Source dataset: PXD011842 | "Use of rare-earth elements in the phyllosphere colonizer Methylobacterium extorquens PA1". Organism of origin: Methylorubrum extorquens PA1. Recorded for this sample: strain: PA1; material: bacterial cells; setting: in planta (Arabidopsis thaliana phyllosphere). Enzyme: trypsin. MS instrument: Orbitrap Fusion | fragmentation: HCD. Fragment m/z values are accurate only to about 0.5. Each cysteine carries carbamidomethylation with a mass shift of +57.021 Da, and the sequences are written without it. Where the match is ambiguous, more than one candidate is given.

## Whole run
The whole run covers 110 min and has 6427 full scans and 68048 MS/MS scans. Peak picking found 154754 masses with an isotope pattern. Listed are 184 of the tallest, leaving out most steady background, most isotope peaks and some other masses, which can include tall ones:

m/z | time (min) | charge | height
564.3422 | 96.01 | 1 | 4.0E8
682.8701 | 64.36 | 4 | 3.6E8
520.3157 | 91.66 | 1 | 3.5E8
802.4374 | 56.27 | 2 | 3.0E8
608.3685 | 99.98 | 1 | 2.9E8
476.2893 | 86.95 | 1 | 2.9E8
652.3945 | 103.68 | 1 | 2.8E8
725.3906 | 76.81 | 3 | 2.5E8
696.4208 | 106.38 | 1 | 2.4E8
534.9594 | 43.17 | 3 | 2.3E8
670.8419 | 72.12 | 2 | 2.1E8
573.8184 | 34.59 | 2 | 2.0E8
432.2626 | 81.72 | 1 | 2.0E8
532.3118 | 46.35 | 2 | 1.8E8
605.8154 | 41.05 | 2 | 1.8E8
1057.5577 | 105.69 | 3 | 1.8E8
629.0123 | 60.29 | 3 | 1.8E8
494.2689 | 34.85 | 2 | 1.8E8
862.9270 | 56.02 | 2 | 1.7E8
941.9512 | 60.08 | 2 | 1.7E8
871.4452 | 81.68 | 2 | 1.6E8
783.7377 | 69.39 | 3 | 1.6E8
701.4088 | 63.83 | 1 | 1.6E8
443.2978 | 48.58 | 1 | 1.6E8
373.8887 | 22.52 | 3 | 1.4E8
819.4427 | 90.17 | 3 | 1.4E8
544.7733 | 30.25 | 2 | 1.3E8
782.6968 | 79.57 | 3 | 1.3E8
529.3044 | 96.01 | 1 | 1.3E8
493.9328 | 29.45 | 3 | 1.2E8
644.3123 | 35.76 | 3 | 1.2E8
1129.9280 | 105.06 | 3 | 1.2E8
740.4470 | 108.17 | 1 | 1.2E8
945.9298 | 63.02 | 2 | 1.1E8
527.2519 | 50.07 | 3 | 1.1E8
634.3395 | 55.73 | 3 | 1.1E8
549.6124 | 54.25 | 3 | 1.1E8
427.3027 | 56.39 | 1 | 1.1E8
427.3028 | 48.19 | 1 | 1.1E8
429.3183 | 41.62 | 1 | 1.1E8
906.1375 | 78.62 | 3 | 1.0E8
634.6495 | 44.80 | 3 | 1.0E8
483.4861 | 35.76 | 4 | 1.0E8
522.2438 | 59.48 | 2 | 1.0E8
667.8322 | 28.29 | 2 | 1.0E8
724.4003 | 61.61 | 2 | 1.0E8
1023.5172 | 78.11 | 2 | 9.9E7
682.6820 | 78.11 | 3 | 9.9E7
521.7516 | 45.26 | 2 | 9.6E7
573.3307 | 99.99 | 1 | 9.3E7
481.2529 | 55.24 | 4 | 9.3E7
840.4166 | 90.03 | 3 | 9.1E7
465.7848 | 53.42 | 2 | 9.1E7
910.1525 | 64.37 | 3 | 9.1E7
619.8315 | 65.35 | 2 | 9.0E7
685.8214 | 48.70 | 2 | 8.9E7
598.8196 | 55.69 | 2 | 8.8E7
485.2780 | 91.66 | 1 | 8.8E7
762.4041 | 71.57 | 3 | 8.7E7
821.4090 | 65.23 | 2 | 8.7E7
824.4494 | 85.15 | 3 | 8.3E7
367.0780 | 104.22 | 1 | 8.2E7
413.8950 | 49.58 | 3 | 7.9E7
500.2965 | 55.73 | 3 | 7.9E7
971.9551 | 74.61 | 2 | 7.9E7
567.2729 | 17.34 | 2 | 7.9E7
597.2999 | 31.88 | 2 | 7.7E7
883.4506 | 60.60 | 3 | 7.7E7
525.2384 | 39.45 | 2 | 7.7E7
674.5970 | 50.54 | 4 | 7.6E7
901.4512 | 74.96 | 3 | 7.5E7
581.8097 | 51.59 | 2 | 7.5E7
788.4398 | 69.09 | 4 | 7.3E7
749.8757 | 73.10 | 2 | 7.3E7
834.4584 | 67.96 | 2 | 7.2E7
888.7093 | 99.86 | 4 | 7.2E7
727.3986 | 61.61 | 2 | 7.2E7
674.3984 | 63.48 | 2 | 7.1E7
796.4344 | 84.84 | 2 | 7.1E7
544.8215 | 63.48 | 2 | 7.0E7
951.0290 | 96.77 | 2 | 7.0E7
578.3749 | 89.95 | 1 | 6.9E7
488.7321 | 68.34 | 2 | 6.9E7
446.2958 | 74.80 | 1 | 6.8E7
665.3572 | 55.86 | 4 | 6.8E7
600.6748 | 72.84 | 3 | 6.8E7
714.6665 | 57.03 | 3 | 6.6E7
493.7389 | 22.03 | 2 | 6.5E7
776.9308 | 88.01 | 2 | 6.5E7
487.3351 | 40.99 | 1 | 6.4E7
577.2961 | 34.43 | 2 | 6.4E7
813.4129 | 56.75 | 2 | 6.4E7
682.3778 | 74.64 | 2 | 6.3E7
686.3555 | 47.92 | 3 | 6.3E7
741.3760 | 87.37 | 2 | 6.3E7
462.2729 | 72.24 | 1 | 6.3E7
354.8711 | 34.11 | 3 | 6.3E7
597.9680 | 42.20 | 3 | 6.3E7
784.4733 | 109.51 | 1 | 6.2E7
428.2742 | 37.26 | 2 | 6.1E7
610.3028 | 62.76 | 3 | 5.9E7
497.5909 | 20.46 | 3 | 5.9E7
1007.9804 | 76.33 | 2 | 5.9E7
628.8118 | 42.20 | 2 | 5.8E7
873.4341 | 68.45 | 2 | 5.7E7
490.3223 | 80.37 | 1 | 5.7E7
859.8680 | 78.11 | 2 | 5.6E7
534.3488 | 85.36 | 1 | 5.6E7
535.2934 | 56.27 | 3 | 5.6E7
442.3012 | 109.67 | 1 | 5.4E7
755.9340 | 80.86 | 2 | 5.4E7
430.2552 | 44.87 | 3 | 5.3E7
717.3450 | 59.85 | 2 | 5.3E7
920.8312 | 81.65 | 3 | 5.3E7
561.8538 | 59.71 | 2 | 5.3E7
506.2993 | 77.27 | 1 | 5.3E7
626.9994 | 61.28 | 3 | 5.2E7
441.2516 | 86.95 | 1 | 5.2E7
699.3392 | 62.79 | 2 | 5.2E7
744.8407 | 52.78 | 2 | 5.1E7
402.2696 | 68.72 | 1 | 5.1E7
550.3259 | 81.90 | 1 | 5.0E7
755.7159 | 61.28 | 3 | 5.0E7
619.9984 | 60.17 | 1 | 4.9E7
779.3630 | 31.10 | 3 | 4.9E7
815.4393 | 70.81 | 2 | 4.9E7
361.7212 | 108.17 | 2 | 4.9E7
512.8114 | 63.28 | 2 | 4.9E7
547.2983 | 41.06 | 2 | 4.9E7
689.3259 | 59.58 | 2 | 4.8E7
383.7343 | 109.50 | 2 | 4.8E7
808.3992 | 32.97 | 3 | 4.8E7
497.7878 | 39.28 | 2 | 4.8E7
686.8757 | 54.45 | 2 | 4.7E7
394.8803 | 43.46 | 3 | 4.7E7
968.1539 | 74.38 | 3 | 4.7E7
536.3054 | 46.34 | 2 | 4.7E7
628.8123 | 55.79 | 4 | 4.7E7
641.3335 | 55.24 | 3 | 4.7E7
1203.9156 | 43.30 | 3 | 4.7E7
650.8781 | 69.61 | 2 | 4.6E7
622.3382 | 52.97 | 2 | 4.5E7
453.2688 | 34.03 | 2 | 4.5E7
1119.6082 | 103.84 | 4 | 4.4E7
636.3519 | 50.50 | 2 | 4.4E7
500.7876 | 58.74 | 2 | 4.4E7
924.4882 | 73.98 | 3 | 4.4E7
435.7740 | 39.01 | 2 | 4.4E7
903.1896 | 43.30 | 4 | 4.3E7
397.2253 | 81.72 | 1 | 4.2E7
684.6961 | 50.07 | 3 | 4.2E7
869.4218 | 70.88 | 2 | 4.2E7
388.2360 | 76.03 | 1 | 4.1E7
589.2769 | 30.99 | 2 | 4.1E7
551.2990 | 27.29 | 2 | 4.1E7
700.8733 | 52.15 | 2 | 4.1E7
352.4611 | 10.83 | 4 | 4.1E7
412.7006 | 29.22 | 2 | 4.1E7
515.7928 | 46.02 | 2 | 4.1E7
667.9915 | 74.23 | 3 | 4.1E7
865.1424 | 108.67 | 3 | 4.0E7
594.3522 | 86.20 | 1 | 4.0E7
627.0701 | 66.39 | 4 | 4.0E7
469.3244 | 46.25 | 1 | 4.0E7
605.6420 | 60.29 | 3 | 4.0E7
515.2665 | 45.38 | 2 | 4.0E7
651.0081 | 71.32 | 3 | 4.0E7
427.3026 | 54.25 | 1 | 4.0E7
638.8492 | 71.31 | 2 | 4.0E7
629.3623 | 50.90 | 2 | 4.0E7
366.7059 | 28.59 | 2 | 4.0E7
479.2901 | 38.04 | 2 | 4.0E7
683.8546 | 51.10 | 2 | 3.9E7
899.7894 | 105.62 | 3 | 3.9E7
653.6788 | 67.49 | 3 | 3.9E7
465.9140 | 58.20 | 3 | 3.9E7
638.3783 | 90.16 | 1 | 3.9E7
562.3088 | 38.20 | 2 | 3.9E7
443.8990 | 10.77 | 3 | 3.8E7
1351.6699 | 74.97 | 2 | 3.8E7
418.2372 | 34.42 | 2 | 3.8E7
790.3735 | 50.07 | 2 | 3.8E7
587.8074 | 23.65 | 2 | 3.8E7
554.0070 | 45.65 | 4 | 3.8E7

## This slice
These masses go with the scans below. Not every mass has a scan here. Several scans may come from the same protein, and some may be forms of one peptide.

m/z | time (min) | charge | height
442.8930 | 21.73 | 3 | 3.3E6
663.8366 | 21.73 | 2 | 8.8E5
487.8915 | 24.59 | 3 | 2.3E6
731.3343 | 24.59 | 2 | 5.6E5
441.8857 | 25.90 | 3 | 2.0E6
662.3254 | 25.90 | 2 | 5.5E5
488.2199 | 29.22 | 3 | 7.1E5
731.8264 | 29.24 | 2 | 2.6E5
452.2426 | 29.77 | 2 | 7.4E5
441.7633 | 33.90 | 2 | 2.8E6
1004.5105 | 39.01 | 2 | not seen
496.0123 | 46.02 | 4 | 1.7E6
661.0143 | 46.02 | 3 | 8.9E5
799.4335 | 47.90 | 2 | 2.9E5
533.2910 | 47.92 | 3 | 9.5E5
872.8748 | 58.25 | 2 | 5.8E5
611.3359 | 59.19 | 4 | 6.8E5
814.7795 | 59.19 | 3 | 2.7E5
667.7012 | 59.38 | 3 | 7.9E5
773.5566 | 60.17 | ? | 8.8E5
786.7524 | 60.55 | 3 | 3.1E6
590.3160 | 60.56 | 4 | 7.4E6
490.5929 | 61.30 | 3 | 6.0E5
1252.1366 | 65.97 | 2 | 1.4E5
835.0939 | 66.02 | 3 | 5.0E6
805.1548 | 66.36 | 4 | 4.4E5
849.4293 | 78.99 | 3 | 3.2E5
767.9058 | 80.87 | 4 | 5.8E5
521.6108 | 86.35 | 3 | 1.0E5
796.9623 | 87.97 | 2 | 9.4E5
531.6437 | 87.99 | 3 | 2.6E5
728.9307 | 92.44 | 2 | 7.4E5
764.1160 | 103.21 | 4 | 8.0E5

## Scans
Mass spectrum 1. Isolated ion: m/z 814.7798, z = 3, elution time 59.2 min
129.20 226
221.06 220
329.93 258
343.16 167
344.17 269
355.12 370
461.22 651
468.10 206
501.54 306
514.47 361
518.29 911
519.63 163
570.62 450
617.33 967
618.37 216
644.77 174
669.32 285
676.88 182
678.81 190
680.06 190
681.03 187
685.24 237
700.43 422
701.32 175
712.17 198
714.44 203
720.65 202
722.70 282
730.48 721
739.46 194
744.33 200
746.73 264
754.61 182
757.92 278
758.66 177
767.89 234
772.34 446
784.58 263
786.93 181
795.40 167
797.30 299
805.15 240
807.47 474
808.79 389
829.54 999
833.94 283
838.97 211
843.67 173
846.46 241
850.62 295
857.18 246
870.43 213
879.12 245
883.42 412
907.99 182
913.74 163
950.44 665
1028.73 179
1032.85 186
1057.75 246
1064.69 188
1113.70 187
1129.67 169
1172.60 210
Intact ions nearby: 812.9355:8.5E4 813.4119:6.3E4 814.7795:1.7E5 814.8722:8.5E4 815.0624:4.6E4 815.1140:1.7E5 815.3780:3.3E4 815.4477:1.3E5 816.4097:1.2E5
Assignment: KALKDAGVSASEIDEVVLVGGQTR (99%)
Source protein: Chaperone protein DnaK (dnaK, A9W6R7, Methylorubrum extorquens)
Interpreted peaks: [(461.22, "y4"), (518.29, "y5 +G"), (617.33, "y6 +V"), (730.48, "y7 +L"), (829.54, "y8 +V"), (1057.75, "y10 +EV"), (1172.60, "y11 +D"), (786.93, "y15(2+)"), (772.34, "y23(3+)"), (870.43, "b9"), (1028.73, "b11 +AS"), (757.92, "b15(2+)"), (807.47, "b16(2+) +V"), (857.18, "b17(2+) +V"), (913.74, "b18(2+) +L"), (808.79, "precursor-H2O(3+)"), (618.37, "y6 isotope")]

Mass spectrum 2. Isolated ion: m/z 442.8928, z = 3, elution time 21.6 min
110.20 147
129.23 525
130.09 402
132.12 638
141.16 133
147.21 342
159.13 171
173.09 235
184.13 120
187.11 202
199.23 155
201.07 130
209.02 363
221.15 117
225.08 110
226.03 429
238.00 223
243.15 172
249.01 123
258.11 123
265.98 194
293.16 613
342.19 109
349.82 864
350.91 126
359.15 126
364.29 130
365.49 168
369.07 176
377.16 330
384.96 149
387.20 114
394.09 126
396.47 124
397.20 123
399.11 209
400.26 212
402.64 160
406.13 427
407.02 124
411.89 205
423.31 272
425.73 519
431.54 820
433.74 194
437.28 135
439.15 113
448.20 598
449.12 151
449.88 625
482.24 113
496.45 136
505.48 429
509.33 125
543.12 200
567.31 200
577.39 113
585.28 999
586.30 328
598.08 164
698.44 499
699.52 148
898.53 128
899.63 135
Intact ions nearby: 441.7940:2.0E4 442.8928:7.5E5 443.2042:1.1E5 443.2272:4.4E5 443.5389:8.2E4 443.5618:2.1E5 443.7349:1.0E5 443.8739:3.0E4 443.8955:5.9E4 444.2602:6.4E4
Assignment: NQGESLIHATEK (99%)
Source protein: Chaperone protein DnaK (dnaK, A9W6R7, Methylorubrum extorquens)
Interpreted peaks: [(147.21, "y1 +K"), (377.16, "y3 +TE"), (448.20, "y4 +A"), (585.28, "y5 +H"), (293.16, "y5(2+)"), (698.44, "y6 +I"), (349.82, "y6(2+)"), (406.13, "y7(2+) +L"), (898.53, "y8 +S"), (449.88, "y8(2+)"), (543.12, "y10(2+) +GE"), (243.15, "b2 +NQ"), (258.11, "y2-H2O"), (359.15, "y3-H2O"), (567.31, "y5-H2O"), (226.03, "b2-NH3"), (110.20, "immonium H"), (449.12, "y4 isotope"), (586.30, "y5 isotope"), (699.52, "y6 isotope")]

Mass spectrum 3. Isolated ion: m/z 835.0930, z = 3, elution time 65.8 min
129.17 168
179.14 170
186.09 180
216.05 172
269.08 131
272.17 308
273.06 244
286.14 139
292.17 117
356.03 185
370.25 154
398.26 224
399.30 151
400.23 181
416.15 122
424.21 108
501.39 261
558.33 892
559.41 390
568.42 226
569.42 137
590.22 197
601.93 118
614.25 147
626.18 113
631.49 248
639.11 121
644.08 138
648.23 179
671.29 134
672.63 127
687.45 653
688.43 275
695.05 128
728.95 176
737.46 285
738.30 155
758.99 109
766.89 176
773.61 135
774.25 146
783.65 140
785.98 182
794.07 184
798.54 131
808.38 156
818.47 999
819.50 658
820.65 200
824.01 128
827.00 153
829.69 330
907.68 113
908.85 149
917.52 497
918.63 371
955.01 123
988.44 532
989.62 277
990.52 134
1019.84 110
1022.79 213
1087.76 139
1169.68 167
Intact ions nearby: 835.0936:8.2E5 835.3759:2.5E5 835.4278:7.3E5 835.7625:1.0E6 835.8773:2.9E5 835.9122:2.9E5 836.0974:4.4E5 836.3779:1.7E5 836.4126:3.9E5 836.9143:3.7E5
Assignment: GKVIGIDLGTTNSCVAVMEGTQPR (99%)
Source protein: Chaperone protein DnaK (dnaK, A9W6R7, Methylorubrum extorquens)
Interpreted peaks: [(272.17, "y2 +PR"), (400.23, "y3 +Q"), (501.39, "y4 +T"), (558.33, "y5 +G"), (687.45, "y6 +E"), (818.47, "y7 +M"), (917.52, "y8 +V"), (988.44, "y9 +A"), (186.09, "b2 +GK"), (398.26, "b4 +VI"), (568.42, "b6 +GI"), (1169.68, "b12"), (794.07, "b16(2+)"), (559.41, "y5 isotope"), (688.43, "y6 isotope"), (819.50, "y7 isotope"), (918.63, "y8 isotope"), (989.62, "y9 isotope")]

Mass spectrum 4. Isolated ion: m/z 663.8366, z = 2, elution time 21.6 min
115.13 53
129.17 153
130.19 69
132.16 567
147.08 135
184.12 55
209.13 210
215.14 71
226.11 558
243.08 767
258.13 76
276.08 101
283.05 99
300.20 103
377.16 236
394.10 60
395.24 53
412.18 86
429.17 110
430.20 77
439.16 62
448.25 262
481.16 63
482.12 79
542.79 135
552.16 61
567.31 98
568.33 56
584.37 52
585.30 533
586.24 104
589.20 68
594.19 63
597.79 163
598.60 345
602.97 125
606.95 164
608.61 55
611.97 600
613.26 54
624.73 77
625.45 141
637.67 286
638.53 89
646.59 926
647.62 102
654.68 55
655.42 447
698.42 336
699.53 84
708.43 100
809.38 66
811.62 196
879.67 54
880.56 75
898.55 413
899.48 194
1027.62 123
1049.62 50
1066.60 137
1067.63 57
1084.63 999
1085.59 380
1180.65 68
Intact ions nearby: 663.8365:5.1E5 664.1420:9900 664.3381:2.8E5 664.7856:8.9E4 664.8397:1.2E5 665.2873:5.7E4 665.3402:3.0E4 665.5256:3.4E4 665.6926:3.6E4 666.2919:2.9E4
Same neutral mass as scan 2, in a different charge state and at about the same time. The peaks in common include that scan's b2, y1, y3, y4, y5, y6, y8 and y10(2+).
Assignment: NQGESLIHATEK (99%)
Source protein: Chaperone protein DnaK (dnaK, A9W6R7, Methylorubrum extorquens)
Interpreted peaks: [(147.08, "y1 +K"), (276.08, "y2 +E"), (377.16, "y3 +T"), (448.25, "y4 +A"), (585.30, "y5 +H"), (698.42, "y6 +I"), (811.62, "y7 +L"), (898.55, "y8 +S"), (1027.62, "y9 +E"), (1084.63, "y10 +G"), (542.79, "y10(2+)"), (606.95, "y11(2+) +Q"), (243.08, "b2 +NQ"), (300.20, "b3 +G"), (429.17, "b4 +E"), (1180.65, "b11"), (129.17, "y1-H2O"), (258.13, "y2-H2O"), (567.31, "y5-H2O"), (880.56, "y8-H2O"), (1066.60, "y10-H2O"), (597.79, "y11-H2O(2+)"), (226.11, "b2-NH3"), (283.05, "b3-NH3"), (412.18, "b4-NH3"), (215.14, "a2"), (586.24, "y5 isotope"), (699.53, "y6 isotope"), (899.48, "y8 isotope"), (1085.59, "y10 isotope")]

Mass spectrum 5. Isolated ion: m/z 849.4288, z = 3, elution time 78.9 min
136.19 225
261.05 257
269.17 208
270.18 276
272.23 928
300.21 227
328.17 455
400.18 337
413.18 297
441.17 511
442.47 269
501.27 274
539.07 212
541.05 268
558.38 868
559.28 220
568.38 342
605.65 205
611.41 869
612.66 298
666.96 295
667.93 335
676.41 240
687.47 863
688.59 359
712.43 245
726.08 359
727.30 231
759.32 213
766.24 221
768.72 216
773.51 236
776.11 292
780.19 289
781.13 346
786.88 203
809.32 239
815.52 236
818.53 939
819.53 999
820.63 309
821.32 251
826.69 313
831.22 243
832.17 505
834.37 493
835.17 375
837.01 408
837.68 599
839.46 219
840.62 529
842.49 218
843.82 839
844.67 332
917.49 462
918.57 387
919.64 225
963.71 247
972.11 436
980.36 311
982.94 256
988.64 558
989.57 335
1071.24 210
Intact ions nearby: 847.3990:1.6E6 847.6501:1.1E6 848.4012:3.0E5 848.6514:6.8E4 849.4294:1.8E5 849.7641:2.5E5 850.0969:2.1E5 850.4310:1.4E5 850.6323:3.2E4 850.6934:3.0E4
Compared with scan 3, this peptide measures about 43.01 Da heavier. Shared peaks include that scan's y2, y3, y4, y5, y6, y7, y8 and y9. Moved by the same mass, divided by the ion's charge: scan 3's b4 to 441.17, b6 to 611.41, b16(2+) to 815.52.
Assignment: (+43.01)-GKVIGIDLGTTNSCVAVMEGTQPR (75%); alternatively GK(+43.01)VIGIDLGTTNSCVAVMEGTQPR (10%); alternatively other (15%)
Source protein: Chaperone protein DnaK (dnaK, A9W6R7, Methylorubrum extorquens)
Interpreted peaks (best match): [(272.23, "y2 +PR"), (400.18, "y3 +Q"), (501.27, "y4 +T"), (558.38, "y5 +G"), (687.47, "y6 +E"), (818.53, "y7 +M"), (917.49, "y8 +V"), (988.64, "y9 +A"), (667.93, "y12(2+) +SCV"), (328.17, "b3 +(+43.01)-GKV"), (441.17, "b4 +I"), (611.41, "b6 +GI"), (839.46, "b8 +DL"), (780.19, "b15(2+)"), (815.52, "b16(2+) +A"), (300.21, "a3"), (843.82, "precursor-H2O(3+)"), (559.28, "y5 isotope"), (688.59, "y6 isotope"), (989.57, "y9 isotope")]

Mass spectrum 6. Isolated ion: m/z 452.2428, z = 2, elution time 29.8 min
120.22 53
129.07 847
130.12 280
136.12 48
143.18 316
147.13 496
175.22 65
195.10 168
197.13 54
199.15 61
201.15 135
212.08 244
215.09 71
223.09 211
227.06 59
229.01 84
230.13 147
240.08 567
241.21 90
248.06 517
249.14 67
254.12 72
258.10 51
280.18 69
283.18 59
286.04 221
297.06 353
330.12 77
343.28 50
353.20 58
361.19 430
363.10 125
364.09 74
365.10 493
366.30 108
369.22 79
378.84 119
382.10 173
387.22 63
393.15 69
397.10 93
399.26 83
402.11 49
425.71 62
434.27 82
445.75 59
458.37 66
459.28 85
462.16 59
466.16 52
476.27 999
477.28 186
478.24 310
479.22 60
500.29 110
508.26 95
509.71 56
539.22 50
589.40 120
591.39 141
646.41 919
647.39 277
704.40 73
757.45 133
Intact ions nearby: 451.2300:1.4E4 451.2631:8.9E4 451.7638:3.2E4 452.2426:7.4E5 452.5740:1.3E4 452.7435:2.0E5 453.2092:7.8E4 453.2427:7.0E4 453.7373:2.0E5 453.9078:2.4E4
Assignment: EQGIDLTK (99%)
Source protein: Chaperone protein DnaK (dnaK, A9W6R7, Methylorubrum extorquens)
Interpreted peaks: [(147.13, "y1 +K"), (248.06, "y2 +T"), (361.19, "y3 +L"), (476.27, "y4 +D"), (589.40, "y5 +I"), (646.41, "y6 +G"), (258.10, "b2 +EQ"), (129.07, "y1-H2O"), (343.28, "y3-H2O"), (458.37, "y4-H2O"), (459.28, "y4-NH3"), (378.84, "y7-H2O(2+)"), (240.08, "b2-H2O"), (297.06, "b3-H2O"), (230.13, "a2 or y2-H2O"), (757.45, "b7 or y7-NH3"), (477.28, "y4 isotope"), (647.39, "y6 isotope")]

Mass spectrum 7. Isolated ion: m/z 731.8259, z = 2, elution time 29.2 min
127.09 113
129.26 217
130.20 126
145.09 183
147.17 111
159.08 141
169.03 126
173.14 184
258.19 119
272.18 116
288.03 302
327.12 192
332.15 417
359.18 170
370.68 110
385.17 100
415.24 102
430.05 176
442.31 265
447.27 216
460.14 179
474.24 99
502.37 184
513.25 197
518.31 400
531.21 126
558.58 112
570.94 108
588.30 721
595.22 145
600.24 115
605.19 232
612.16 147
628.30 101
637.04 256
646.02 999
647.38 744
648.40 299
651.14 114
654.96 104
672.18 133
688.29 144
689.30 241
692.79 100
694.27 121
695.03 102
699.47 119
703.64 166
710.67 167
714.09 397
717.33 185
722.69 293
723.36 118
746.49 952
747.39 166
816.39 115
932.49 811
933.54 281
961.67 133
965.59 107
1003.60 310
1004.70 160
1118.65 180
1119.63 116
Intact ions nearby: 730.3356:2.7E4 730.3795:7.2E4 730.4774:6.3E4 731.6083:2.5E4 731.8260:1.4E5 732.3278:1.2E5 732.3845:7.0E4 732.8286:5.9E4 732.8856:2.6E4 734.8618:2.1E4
Assignment: GDN(+0.98)GDAWVEADGKK (99%)
Source protein: Chaperone protein DnaK (dnaK, A9W6R7, Methylorubrum extorquens)
Interpreted peaks: [(147.17, "y1 +K"), (332.15, "y3 +GK"), (447.27, "y4 +D"), (518.31, "y5 +A"), (647.38, "y6 +E"), (746.49, "y7 +V"), (932.49, "y8 +W"), (1003.60, "y9 +A"), (502.37, "y9(2+)"), (1118.65, "y10 +D"), (588.30, "y11(2+) +G"), (646.02, "y12(2+) +N(+0.98)"), (173.14, "b2 +GD"), (288.03, "b3 +N(+0.98)"), (460.14, "b5 +GD"), (531.21, "b6 +A"), (717.33, "b7 +W"), (816.39, "b8 +V"), (258.19, "y2-NH3"), (327.12, "b4-H2O"), (513.25, "b6-H2O"), (145.09, "a2"), (689.30, "a7"), (159.08, "immonium W"), (648.40, "y6 isotope"), (747.39, "y7 isotope"), (933.54, "y8 isotope"), (1004.70, "y9 isotope"), (1119.63, "y10 isotope")]

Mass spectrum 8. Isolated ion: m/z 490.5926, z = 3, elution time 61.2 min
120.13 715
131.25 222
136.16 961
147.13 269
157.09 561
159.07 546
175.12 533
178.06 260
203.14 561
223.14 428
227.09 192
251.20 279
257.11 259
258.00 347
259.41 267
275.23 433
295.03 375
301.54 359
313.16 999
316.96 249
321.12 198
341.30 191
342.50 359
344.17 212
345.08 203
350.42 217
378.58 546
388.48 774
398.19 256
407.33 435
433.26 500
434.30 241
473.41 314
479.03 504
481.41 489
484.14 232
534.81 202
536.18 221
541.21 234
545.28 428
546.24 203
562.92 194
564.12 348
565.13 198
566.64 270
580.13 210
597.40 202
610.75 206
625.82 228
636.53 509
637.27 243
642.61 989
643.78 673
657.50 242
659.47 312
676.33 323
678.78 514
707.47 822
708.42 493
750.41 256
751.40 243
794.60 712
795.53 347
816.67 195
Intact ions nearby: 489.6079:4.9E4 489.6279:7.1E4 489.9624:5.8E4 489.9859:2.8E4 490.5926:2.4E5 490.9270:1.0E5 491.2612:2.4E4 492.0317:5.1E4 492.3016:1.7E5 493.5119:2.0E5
Assignment: YSPSQISAFTLQK (99%)
Source protein: Chaperone protein DnaK (dnaK, A9W6R7, Methylorubrum extorquens)
Interpreted peaks: [(147.13, "y1 +K"), (275.23, "y2 +Q"), (388.48, "y3 +L"), (636.53, "y5 +FT"), (707.47, "y6 +A"), (794.60, "y7 +S"), (398.19, "y7(2+)"), (610.75, "y11(2+)"), (251.20, "b2 +YS"), (676.33, "b6"), (223.14, "a2"), (120.13, "immonium F"), (136.16, "immonium Y"), (708.42, "y6 isotope"), (795.53, "y7 isotope")]

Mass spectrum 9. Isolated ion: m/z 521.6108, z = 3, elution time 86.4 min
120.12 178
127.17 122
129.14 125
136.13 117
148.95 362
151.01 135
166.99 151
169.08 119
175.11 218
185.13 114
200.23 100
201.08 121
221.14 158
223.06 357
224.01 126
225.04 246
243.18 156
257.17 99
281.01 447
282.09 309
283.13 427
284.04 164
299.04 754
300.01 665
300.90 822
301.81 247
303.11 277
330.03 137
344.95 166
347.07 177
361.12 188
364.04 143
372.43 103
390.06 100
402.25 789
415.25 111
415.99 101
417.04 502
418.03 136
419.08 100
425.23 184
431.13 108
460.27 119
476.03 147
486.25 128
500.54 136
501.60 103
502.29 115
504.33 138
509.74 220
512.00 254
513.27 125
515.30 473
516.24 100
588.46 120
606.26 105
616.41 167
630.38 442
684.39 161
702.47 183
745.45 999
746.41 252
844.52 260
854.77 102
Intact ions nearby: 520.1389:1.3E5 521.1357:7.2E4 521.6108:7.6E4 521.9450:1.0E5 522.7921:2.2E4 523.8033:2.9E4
Assignment: unknown

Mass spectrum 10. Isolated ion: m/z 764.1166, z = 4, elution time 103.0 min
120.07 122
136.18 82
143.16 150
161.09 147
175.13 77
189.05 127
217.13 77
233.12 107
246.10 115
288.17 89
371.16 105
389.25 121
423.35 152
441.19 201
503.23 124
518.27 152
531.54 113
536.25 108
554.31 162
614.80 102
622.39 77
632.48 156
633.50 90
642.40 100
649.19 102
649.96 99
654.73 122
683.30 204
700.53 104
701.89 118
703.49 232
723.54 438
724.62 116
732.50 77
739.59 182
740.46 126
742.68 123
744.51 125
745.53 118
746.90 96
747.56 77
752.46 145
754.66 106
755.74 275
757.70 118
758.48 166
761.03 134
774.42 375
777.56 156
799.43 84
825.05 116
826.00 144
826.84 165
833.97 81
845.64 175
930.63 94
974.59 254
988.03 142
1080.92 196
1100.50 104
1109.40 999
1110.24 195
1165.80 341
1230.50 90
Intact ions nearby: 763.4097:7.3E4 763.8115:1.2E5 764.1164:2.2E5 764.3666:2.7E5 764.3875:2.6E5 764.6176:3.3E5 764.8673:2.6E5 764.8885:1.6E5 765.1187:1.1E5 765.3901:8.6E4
Assignment: STNGDTFLGGEDFDN(+0.98)RVVEYLTAEFKK (50%); alternatively other (50%)
Source protein: Chaperone protein DnaK (dnaK, A9W6R7, Methylorubrum extorquens), if the peptide is right
Interpreted peaks: [(622.39, "y5"), (723.54, "y6 +T"), (799.43, "y13(2+)"), (930.63, "y15(2+) +FD"), (988.03, "y16(2+) +D"), (1080.92, "y18(2+) +GE"), (189.05, "b2 +ST"), (161.09, "a2"), (1100.50, "b20-H2O(2+) or y19-H2O(2+)"), (1109.40, "b20(2+) or y19(2+)"), (1165.80, "b21(2+) or y20(2+)"), (120.07, "immonium F"), (136.18, "immonium Y"), (724.62, "y6 isotope")]

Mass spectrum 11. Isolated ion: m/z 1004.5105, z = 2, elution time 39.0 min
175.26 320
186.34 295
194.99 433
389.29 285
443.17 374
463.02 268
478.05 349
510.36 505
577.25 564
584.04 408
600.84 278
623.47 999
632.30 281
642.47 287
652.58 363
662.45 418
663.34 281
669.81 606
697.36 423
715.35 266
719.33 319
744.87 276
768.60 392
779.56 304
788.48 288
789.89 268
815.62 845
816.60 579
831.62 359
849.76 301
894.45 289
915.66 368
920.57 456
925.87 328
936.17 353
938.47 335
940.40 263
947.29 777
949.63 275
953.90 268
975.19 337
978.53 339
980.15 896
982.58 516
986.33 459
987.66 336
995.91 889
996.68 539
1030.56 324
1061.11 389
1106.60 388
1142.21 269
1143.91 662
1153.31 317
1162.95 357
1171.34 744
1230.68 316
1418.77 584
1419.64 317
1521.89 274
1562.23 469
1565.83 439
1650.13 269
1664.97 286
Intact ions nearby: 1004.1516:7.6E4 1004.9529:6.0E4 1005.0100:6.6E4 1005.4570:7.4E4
Assignment: KSQVFSTAEDNQNAVTIR (99%)
Source protein: Chaperone protein DnaK (dnaK, A9W6R7, Methylorubrum extorquens)
Interpreted peaks: [(175.26, "y1 +R"), (389.29, "y3 +TI"), (915.66, "y8"), (1030.56, "y9 +D"), (1230.68, "y11 +AE"), (1418.77, "y13 +ST"), (1565.83, "y14 +F"), (1664.97, "y15 +V"), (940.40, "y17(2+) +SQ"), (443.17, "b4"), (978.53, "b9"), (995.91, "precursor-H2O(2+)"), (1419.64, "y13 isotope")]

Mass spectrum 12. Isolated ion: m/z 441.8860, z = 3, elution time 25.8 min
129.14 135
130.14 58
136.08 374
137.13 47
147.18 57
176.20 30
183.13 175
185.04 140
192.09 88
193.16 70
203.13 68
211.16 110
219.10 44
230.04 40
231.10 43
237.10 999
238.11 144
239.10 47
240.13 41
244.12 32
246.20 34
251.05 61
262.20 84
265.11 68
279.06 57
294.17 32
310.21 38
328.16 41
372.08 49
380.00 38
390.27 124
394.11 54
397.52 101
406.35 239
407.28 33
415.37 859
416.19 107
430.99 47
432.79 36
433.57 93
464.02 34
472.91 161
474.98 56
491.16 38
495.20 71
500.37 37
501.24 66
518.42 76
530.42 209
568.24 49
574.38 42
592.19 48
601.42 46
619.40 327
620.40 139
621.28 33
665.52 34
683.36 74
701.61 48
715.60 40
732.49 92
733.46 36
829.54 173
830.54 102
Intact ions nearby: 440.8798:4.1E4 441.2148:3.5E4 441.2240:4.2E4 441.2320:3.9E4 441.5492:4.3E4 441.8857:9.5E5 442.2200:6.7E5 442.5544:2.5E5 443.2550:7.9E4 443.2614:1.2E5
Assignment: TYDDPLTQKDK (99%)
Source protein: Chaperone protein DnaK (dnaK, A9W6R7, Methylorubrum extorquens)
Interpreted peaks: [(147.18, "y1 +K"), (262.20, "y2 +D"), (390.27, "y3 +K"), (518.42, "y4 +Q"), (619.40, "y5 +T"), (732.49, "y6 +L"), (829.54, "y7 +P"), (415.37, "y7(2+)"), (472.91, "y8(2+) +D"), (530.42, "y9(2+) +D"), (265.11, "b2 +TY"), (495.20, "b4 +DD"), (592.19, "b5 +P"), (129.14, "y1-H2O"), (500.37, "y4-H2O"), (601.42, "y5-H2O"), (406.35, "y7-H2O(2+)"), (237.10, "a2"), (136.08, "immonium Y"), (620.40, "y5 isotope"), (733.46, "y6 isotope"), (830.54, "y7 isotope")]

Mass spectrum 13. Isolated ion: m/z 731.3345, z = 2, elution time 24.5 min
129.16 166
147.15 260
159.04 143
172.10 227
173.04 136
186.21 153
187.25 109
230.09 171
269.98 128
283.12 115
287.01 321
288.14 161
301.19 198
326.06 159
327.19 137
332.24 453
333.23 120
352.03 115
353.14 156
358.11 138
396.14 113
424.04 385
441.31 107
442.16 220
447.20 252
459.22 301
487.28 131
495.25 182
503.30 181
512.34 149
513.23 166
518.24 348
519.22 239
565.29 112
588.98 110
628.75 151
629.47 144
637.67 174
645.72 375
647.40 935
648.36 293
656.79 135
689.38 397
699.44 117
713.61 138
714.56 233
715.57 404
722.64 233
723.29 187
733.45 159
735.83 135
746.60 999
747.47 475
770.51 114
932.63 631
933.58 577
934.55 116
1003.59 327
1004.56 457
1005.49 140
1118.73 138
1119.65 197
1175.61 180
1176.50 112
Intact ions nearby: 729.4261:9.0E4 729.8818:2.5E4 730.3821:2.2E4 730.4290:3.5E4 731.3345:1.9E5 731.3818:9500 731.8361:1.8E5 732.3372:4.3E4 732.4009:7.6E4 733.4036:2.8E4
Against scan 7, the neutral mass is about 0.98 Da lighter. Recurring here: that scan's y4, y5, y6, y7, y8, y9, y10 and y12(2+).
Assignment: GDNGDAWVEADGKK (99%)
Source protein: Chaperone protein DnaK (dnaK, A9W6R7, Methylorubrum extorquens)
Interpreted peaks: [(147.15, "y1 +K"), (332.24, "y3 +GK"), (447.20, "y4 +D"), (518.24, "y5 +A"), (647.40, "y6 +E"), (746.60, "y7 +V"), (932.63, "y8 +W"), (1003.59, "y9 +A"), (1118.73, "y10 +D"), (1175.61, "y11 +G"), (645.72, "y12(2+) +N"), (287.01, "b3 +GDN"), (459.22, "b5 +GD"), (129.16, "y1-H2O"), (269.98, "b3-NH3"), (326.06, "b4-H2O"), (441.31, "b5-H2O"), (442.16, "b5-NH3"), (512.34, "b6-H2O"), (513.23, "b6-NH3"), (722.64, "precursor-H2O(2+)"), (159.04, "immonium W"), (648.36, "y6 isotope"), (747.47, "y7 isotope"), (1176.50, "y11 isotope")]

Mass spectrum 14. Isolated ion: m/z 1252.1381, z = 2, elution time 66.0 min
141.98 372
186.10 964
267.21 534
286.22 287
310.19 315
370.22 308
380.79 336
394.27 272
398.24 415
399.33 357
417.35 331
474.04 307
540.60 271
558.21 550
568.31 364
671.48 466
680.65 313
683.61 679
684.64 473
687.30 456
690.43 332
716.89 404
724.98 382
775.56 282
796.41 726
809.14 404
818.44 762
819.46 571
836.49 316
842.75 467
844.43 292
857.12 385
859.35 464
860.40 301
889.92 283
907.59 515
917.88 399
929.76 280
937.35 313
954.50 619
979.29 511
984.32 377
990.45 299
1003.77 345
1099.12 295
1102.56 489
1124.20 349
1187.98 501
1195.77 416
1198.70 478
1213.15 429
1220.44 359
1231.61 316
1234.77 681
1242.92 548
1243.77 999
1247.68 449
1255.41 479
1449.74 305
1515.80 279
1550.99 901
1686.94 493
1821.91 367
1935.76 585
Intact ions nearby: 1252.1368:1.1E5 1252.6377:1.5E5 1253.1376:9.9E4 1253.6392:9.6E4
Same neutral mass as scan 3, at another charge and at about the same time. The peaks in common include scan 3's b2, b4, b6, y5, y6 and y7.
Assignment: GKVIGIDLGTTNSCVAVMEGTQPR (99%)
Source protein: Chaperone protein DnaK (dnaK, A9W6R7, Methylorubrum extorquens)
Interpreted peaks: [(558.21, "y5"), (687.30, "y6 +E"), (818.44, "y7 +M"), (1247.68, "y11"), (724.98, "y13(2+) +NS"), (775.56, "y14(2+) +T"), (1935.76, "y18"), (186.10, "b2 +GK"), (398.24, "b4 +VI"), (568.31, "b6 +GI"), (796.41, "b8 +DL"), (954.50, "b10 +GT"), (1515.80, "b15"), (267.21, "b3-H2O"), (836.49, "b9-NH3"), (370.22, "a4"), (1242.92, "precursor-H2O(2+)")]

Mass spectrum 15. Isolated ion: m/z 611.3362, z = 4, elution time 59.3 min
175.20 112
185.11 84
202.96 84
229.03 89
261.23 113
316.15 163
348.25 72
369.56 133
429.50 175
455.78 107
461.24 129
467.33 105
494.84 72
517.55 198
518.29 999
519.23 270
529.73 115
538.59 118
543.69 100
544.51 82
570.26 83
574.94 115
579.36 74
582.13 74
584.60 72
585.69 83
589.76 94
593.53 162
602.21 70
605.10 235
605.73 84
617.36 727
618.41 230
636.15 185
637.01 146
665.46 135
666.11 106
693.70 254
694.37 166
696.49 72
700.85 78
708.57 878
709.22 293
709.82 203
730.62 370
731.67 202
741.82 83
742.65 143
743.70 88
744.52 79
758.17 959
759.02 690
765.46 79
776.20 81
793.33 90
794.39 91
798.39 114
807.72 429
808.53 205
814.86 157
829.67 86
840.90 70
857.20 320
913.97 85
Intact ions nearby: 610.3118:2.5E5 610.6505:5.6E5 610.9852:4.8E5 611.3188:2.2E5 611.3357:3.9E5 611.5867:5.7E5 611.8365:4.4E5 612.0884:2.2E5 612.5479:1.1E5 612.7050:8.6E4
The same neutral mass as scan 1, in a different charge state and at about the same time. The peaks in common include that scan's b15(2+), b16(2+), b17(2+), y4, y5, y6, y7 and y8.
Assignment: KALKDAGVSASEIDEVVLVGGQTR (99%)
Source protein: Chaperone protein DnaK (dnaK, A9W6R7, Methylorubrum extorquens)
Interpreted peaks: [(175.20, "y1 +R"), (461.24, "y4 +GQT"), (518.29, "y5 +G"), (617.36, "y6 +V"), (730.62, "y7 +L"), (829.67, "y8 +V"), (579.36, "b12(2+)"), (636.15, "b13(2+) +I"), (693.70, "b14(2+) +D"), (758.17, "b15(2+) +E"), (807.72, "b16(2+) +V"), (857.20, "b17(2+) +V"), (765.46, "b8-H2O"), (519.23, "y5 isotope"), (618.41, "y6 isotope"), (731.67, "y7 isotope")]

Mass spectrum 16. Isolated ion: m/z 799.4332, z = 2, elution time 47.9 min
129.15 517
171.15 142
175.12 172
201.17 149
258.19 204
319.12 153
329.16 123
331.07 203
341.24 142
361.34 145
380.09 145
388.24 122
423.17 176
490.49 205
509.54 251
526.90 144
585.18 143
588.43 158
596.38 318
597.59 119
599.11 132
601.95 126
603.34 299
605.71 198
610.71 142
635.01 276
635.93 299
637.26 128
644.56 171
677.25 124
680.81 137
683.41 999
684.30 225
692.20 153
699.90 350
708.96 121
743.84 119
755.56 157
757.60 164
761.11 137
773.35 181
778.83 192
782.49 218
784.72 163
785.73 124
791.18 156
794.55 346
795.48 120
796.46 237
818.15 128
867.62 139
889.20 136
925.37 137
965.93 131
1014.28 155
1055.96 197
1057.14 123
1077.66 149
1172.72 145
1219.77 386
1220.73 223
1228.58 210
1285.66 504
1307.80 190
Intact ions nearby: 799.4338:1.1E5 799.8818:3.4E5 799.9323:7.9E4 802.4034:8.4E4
Relative to scan 8, the neutral mass is about 128.10 Da heavier. The peaks in common include that scan's y3, y7 and y11(2+).
Assignment: KYSPSQISAFTLQK (90%)
Source protein: Chaperone protein DnaK (dnaK, A9W6R7, Methylorubrum extorquens)
Interpreted peaks: [(388.24, "y3 +LQK"), (794.55, "y7"), (1219.77, "y11"), (610.71, "y11(2+)"), (129.15, "y1-H2O"), (258.19, "y2-NH3"), (361.34, "b3-H2O"), (795.48, "y7 isotope"), (1220.73, "y11 isotope")]

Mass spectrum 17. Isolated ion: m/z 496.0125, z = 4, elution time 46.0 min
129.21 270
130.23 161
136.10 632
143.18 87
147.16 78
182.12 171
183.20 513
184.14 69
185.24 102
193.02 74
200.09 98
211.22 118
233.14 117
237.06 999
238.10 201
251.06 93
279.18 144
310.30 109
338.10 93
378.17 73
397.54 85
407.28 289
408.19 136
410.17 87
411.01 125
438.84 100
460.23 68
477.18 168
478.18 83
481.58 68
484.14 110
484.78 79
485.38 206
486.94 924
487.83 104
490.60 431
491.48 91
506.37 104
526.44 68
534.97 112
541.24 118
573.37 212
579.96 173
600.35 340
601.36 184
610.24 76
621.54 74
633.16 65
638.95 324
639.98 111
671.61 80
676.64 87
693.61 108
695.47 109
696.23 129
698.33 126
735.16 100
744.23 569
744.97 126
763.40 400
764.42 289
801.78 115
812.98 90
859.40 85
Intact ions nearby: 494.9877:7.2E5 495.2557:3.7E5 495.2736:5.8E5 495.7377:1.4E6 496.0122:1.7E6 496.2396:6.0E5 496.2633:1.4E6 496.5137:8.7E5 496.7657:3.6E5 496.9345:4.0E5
Compared with scan 12, this peptide measures about 657.38 Da heavier. Shared peaks include scan 12's y1. Moved by the same mass, divided by the ion's charge: that scan's y7(2+) to 744.23 (y13(2+) here), y8(2+) to 801.78 (y14(2+) here).
Assignment: TYDDPLTQKDKGLVPYK (99%)
Source protein: Chaperone protein DnaK (dnaK, A9W6R7, Methylorubrum extorquens)
Interpreted peaks: [(147.16, "y1 +K"), (407.28, "y3 +PY"), (506.37, "y4 +V"), (460.23, "y8(2+)"), (638.95, "y11(2+) +TQK"), (695.47, "y12(2+) +L"), (744.23, "y13(2+) +P"), (801.78, "y14(2+) +D"), (477.18, "b4-H2O"), (237.06, "a2"), (310.30, "y2 or y5(2+)"), (136.10, "immonium Y")]

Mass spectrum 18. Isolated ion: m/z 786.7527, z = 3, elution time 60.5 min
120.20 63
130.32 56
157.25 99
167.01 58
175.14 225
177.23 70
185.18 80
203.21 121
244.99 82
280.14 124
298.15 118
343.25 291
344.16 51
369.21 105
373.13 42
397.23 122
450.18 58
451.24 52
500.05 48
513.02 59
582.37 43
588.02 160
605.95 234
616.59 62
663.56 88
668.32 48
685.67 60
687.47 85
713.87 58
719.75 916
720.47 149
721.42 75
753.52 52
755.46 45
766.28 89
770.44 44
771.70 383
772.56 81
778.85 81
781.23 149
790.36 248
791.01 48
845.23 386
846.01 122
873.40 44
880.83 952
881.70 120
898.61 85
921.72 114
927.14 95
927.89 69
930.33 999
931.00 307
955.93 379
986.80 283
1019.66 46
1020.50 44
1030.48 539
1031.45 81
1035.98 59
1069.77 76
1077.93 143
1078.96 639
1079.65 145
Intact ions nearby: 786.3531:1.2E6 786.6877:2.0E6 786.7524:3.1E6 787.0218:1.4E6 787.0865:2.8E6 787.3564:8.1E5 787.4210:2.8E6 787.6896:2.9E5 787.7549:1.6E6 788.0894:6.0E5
Assignment: TTPSIVAFTDDGERLVGQPAKR (99%)
Source protein: Chaperone protein DnaK (dnaK, A9W6R7, Methylorubrum extorquens)
Interpreted peaks: [(175.14, "y1 +R"), (755.46, "y7"), (513.02, "y9(2+) +RL"), (605.95, "y11(2+) +GE"), (663.56, "y12(2+) +D"), (771.70, "y14(2+) +TD"), (845.23, "y15(2+) +F"), (930.33, "y17(2+) +VA"), (986.80, "y18(2+) +I"), (1030.48, "y19(2+) +S"), (1078.96, "y20(2+) +P"), (719.75, "y20(3+)"), (203.21, "b2 +TT"), (157.25, "y1-H2O"), (1069.77, "y20-H2O(2+)"), (185.18, "b2-H2O"), (369.21, "b4-H2O"), (1019.66, "b20-H2O(2+)"), (880.83, "y16(2+) or b17(2+)"), (120.20, "immonium F")]

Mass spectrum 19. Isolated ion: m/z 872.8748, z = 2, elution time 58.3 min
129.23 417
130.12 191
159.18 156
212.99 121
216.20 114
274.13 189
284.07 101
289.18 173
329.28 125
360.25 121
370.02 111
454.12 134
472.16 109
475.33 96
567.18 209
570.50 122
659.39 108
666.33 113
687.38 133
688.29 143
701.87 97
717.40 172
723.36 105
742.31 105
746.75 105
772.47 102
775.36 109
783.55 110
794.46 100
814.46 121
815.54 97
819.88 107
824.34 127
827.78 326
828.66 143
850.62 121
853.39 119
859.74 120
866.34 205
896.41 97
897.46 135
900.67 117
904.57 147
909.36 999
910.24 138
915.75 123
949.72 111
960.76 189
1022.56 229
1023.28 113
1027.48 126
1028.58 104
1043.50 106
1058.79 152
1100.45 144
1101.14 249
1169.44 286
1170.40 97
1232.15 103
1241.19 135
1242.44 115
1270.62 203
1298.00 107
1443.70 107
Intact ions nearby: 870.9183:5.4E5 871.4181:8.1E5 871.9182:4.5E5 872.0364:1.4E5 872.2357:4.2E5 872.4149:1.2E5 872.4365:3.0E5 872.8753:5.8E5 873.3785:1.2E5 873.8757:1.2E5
Assignment: STNGDTFLGGEDFDNR (90%)
Source protein: Chaperone protein DnaK (dnaK, A9W6R7, Methylorubrum extorquens)
Interpreted peaks: [(289.18, "y2 +NR"), (666.33, "y5 +DFD"), (909.36, "y8 +GGE"), (1022.56, "y9 +L"), (1169.44, "y10 +F"), (1270.62, "y11 +T"), (360.25, "b4"), (475.33, "b5 +D"), (723.36, "b7 +TF"), (910.24, "y8 isotope"), (1170.40, "y10 isotope")]

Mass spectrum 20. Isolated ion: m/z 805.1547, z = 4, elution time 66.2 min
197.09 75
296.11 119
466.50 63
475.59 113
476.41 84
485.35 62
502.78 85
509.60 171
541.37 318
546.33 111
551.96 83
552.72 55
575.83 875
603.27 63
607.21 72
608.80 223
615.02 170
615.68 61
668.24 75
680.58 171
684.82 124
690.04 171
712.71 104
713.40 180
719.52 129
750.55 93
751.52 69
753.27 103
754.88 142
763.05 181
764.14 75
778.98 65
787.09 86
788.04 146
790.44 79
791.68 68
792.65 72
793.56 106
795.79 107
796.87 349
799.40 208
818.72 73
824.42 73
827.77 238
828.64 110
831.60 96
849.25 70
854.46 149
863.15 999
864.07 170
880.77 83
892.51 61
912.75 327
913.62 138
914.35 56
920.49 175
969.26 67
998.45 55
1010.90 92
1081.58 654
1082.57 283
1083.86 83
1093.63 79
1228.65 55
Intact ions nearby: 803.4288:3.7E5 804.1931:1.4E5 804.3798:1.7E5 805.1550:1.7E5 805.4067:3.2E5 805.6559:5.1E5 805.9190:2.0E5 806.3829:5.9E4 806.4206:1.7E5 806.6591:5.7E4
Assignment: M(+15.99)KETAESHLGQPVTQAVITVPAYFNDAQR (90%)
Source protein: Chaperone protein DnaK (dnaK, A9W6R7, Methylorubrum extorquens)
Interpreted peaks: [(603.27, "y5"), (750.55, "y6 +F"), (1081.58, "y9 +PAY"), (541.37, "y9(2+)"), (1228.65, "b11"), (615.02, "b11(2+)"), (509.60, "b14(3+) +PVT"), (827.77, "b15(2+) +Q"), (863.15, "b16(2+) +A"), (575.83, "b16(3+)"), (912.75, "b17(2+) +V"), (608.80, "b17(3+)"), (969.26, "b18(2+) +I"), (1082.57, "y9 isotope")]

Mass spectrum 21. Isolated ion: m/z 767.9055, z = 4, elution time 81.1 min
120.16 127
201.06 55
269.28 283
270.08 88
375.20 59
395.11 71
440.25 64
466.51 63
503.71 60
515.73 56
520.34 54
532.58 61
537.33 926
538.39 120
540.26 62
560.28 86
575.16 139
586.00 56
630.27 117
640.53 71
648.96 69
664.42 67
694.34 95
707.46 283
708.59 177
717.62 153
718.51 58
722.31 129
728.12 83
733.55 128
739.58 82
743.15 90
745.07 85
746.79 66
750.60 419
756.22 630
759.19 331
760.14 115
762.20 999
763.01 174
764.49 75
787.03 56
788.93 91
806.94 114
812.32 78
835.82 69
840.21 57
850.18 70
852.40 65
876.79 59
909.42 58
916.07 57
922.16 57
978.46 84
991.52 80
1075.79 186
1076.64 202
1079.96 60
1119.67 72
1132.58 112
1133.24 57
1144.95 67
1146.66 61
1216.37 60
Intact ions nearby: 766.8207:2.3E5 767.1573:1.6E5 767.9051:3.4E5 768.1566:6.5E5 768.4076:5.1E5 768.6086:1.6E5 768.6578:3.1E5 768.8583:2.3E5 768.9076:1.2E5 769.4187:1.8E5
Assignment: VFQGEREMAADNKLLGQFDLVGIPPAPR (90%)
Source protein: Chaperone protein DnaK (dnaK, A9W6R7, Methylorubrum extorquens)
Interpreted peaks: [(440.25, "y4"), (537.33, "y5 +P"), (269.28, "y5(2+)"), (707.46, "y7 +GI"), (375.20, "b3 +VFQ"), (1119.67, "b10"), (560.28, "b10(2+)"), (630.27, "b17(3+)"), (1075.79, "b19(2+) +FD"), (520.34, "y5-NH3"), (717.62, "b6 or b19(3+)"), (120.16, "immonium F"), (538.39, "y5 isotope")]

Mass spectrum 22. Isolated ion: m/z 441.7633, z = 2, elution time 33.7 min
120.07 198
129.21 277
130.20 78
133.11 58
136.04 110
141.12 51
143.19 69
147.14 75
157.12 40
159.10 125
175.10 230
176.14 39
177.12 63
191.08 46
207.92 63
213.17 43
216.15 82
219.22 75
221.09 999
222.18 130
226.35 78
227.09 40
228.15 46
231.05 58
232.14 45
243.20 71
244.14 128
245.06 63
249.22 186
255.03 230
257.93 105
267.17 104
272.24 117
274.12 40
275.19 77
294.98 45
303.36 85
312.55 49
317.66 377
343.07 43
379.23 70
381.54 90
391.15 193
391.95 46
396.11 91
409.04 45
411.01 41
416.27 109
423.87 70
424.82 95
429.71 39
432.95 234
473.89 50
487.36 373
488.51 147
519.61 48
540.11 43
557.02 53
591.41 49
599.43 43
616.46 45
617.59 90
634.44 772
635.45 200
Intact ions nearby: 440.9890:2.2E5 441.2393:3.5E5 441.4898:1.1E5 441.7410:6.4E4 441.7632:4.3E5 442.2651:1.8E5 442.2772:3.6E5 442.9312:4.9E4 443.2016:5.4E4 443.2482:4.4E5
Assignment: TFFAIKR (99%)
Source protein: Chaperone protein DnaK (dnaK, A9W6R7, Methylorubrum extorquens)
Interpreted peaks: [(175.10, "y1 +R"), (303.36, "y2 +K"), (416.27, "y3 +I"), (487.36, "y4 +A"), (244.14, "y4(2+)"), (634.44, "y5 +F"), (317.66, "y5(2+)"), (391.15, "y6(2+) +F"), (249.22, "b2 +TF"), (396.11, "b3 +F"), (157.12, "y1-H2O"), (231.05, "b2-H2O"), (221.09, "a2"), (432.95, "precursor-H2O(2+)"), (120.07, "immonium F"), (488.51, "y4 isotope"), (635.45, "y5 isotope")]

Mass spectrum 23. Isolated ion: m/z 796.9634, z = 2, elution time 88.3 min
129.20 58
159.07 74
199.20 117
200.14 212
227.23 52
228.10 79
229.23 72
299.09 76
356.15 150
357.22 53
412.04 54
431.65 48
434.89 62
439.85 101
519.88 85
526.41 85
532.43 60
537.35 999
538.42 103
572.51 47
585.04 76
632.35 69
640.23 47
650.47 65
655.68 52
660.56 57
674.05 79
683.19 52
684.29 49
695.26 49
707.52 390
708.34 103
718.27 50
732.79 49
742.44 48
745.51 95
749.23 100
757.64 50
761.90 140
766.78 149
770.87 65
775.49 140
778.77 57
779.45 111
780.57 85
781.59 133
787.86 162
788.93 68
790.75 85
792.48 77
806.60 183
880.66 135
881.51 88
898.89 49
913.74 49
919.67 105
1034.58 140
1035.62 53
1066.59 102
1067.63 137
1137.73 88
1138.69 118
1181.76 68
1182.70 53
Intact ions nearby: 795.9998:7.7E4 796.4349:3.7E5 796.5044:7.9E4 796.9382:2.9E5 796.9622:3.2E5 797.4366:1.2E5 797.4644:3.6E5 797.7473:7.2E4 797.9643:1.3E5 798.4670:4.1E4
Assignment: LLGQFDLVGIPPAPR (99%)
Source protein: Chaperone protein DnaK (dnaK, A9W6R7, Methylorubrum extorquens)
Interpreted peaks: [(537.35, "y5"), (650.47, "y6 +I"), (707.52, "y7 +G"), (806.60, "y8 +V"), (919.67, "y9 +L"), (1034.58, "y10 +D"), (1181.76, "y11 +F"), (655.68, "y12(2+) +Q"), (227.23, "b2 +LL"), (199.20, "a2"), (538.42, "y5 isotope"), (708.34, "y7 isotope"), (1035.62, "y10 isotope"), (1182.70, "y11 isotope")]

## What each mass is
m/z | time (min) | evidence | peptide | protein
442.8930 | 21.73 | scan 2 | NQGESLIHATEK | dnaK
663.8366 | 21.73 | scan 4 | NQGESLIHATEK | dnaK
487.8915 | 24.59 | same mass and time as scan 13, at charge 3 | GDNGDAWVEADGKK | dnaK
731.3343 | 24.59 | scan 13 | GDNGDAWVEADGKK | dnaK
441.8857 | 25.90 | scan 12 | TYDDPLTQKDK | dnaK
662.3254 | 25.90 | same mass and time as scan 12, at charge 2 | TYDDPLTQKDK | dnaK
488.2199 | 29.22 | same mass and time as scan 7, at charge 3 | GDN(+0.98)GDAWVEADGKK | dnaK
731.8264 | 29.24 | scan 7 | GDN(+0.98)GDAWVEADGKK | dnaK
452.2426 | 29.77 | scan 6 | EQGIDLTK | dnaK
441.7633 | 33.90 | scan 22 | TFFAIKR | dnaK
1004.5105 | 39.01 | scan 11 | KSQVFSTAEDNQNAVTIR | dnaK
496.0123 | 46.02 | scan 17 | TYDDPLTQKDKGLVPYK | dnaK
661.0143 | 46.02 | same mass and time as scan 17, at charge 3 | TYDDPLTQKDKGLVPYK | dnaK
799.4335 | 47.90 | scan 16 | KYSPSQISAFTLQK | dnaK
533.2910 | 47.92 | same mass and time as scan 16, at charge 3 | KYSPSQISAFTLQK | dnaK
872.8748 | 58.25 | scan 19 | STNGDTFLGGEDFDNR | dnaK
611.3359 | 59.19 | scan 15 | KALKDAGVSASEIDEVVLVGGQTR | dnaK
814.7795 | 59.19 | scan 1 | KALKDAGVSASEIDEVVLVGGQTR | dnaK
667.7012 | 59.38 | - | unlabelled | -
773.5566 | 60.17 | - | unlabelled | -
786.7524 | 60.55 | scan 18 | TTPSIVAFTDDGERLVGQPAKR | dnaK
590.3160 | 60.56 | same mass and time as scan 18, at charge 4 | TTPSIVAFTDDGERLVGQPAKR | dnaK
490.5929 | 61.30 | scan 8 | YSPSQISAFTLQK | dnaK
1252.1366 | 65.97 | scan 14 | GKVIGIDLGTTNSCVAVMEGTQPR | dnaK
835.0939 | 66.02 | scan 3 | GKVIGIDLGTTNSCVAVMEGTQPR | dnaK
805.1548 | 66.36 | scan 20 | M(+15.99)KETAESHLGQPVTQAVITVPAYFNDAQR | dnaK
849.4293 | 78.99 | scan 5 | (+43.01)-GKVIGIDLGTTNSCVAVMEGTQPR (site uncertain) | dnaK
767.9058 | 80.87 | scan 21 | VFQGEREMAADNKLLGQFDLVGIPPAPR | dnaK
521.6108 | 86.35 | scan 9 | unlabelled | -
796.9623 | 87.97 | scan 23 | LLGQFDLVGIPPAPR | dnaK
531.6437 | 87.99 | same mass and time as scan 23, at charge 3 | LLGQFDLVGIPPAPR | dnaK
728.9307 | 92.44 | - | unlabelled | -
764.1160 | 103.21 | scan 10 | STNGDTFLGGEDFDN(+0.98)RVVEYLTAEFKK (only a guess) | dnaK, if the peptide is right

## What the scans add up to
- Scans 1, 2, 3, 4, 5, 6, 7, 8, 11, 12, 13, 14, 15, 16, 17, 18, 19, 20, 21, 22 and 23: 16 peptides of Chaperone protein DnaK (dnaK, A9W6R7, Methylorubrum extorquens). These scans cover residues 2-25, 35-56, 65-71, 76-92, 96-151, 215-230, 242-249, 317-340, 417-462 and 532-543 of its 639 residues. Scan 10 may belong here too.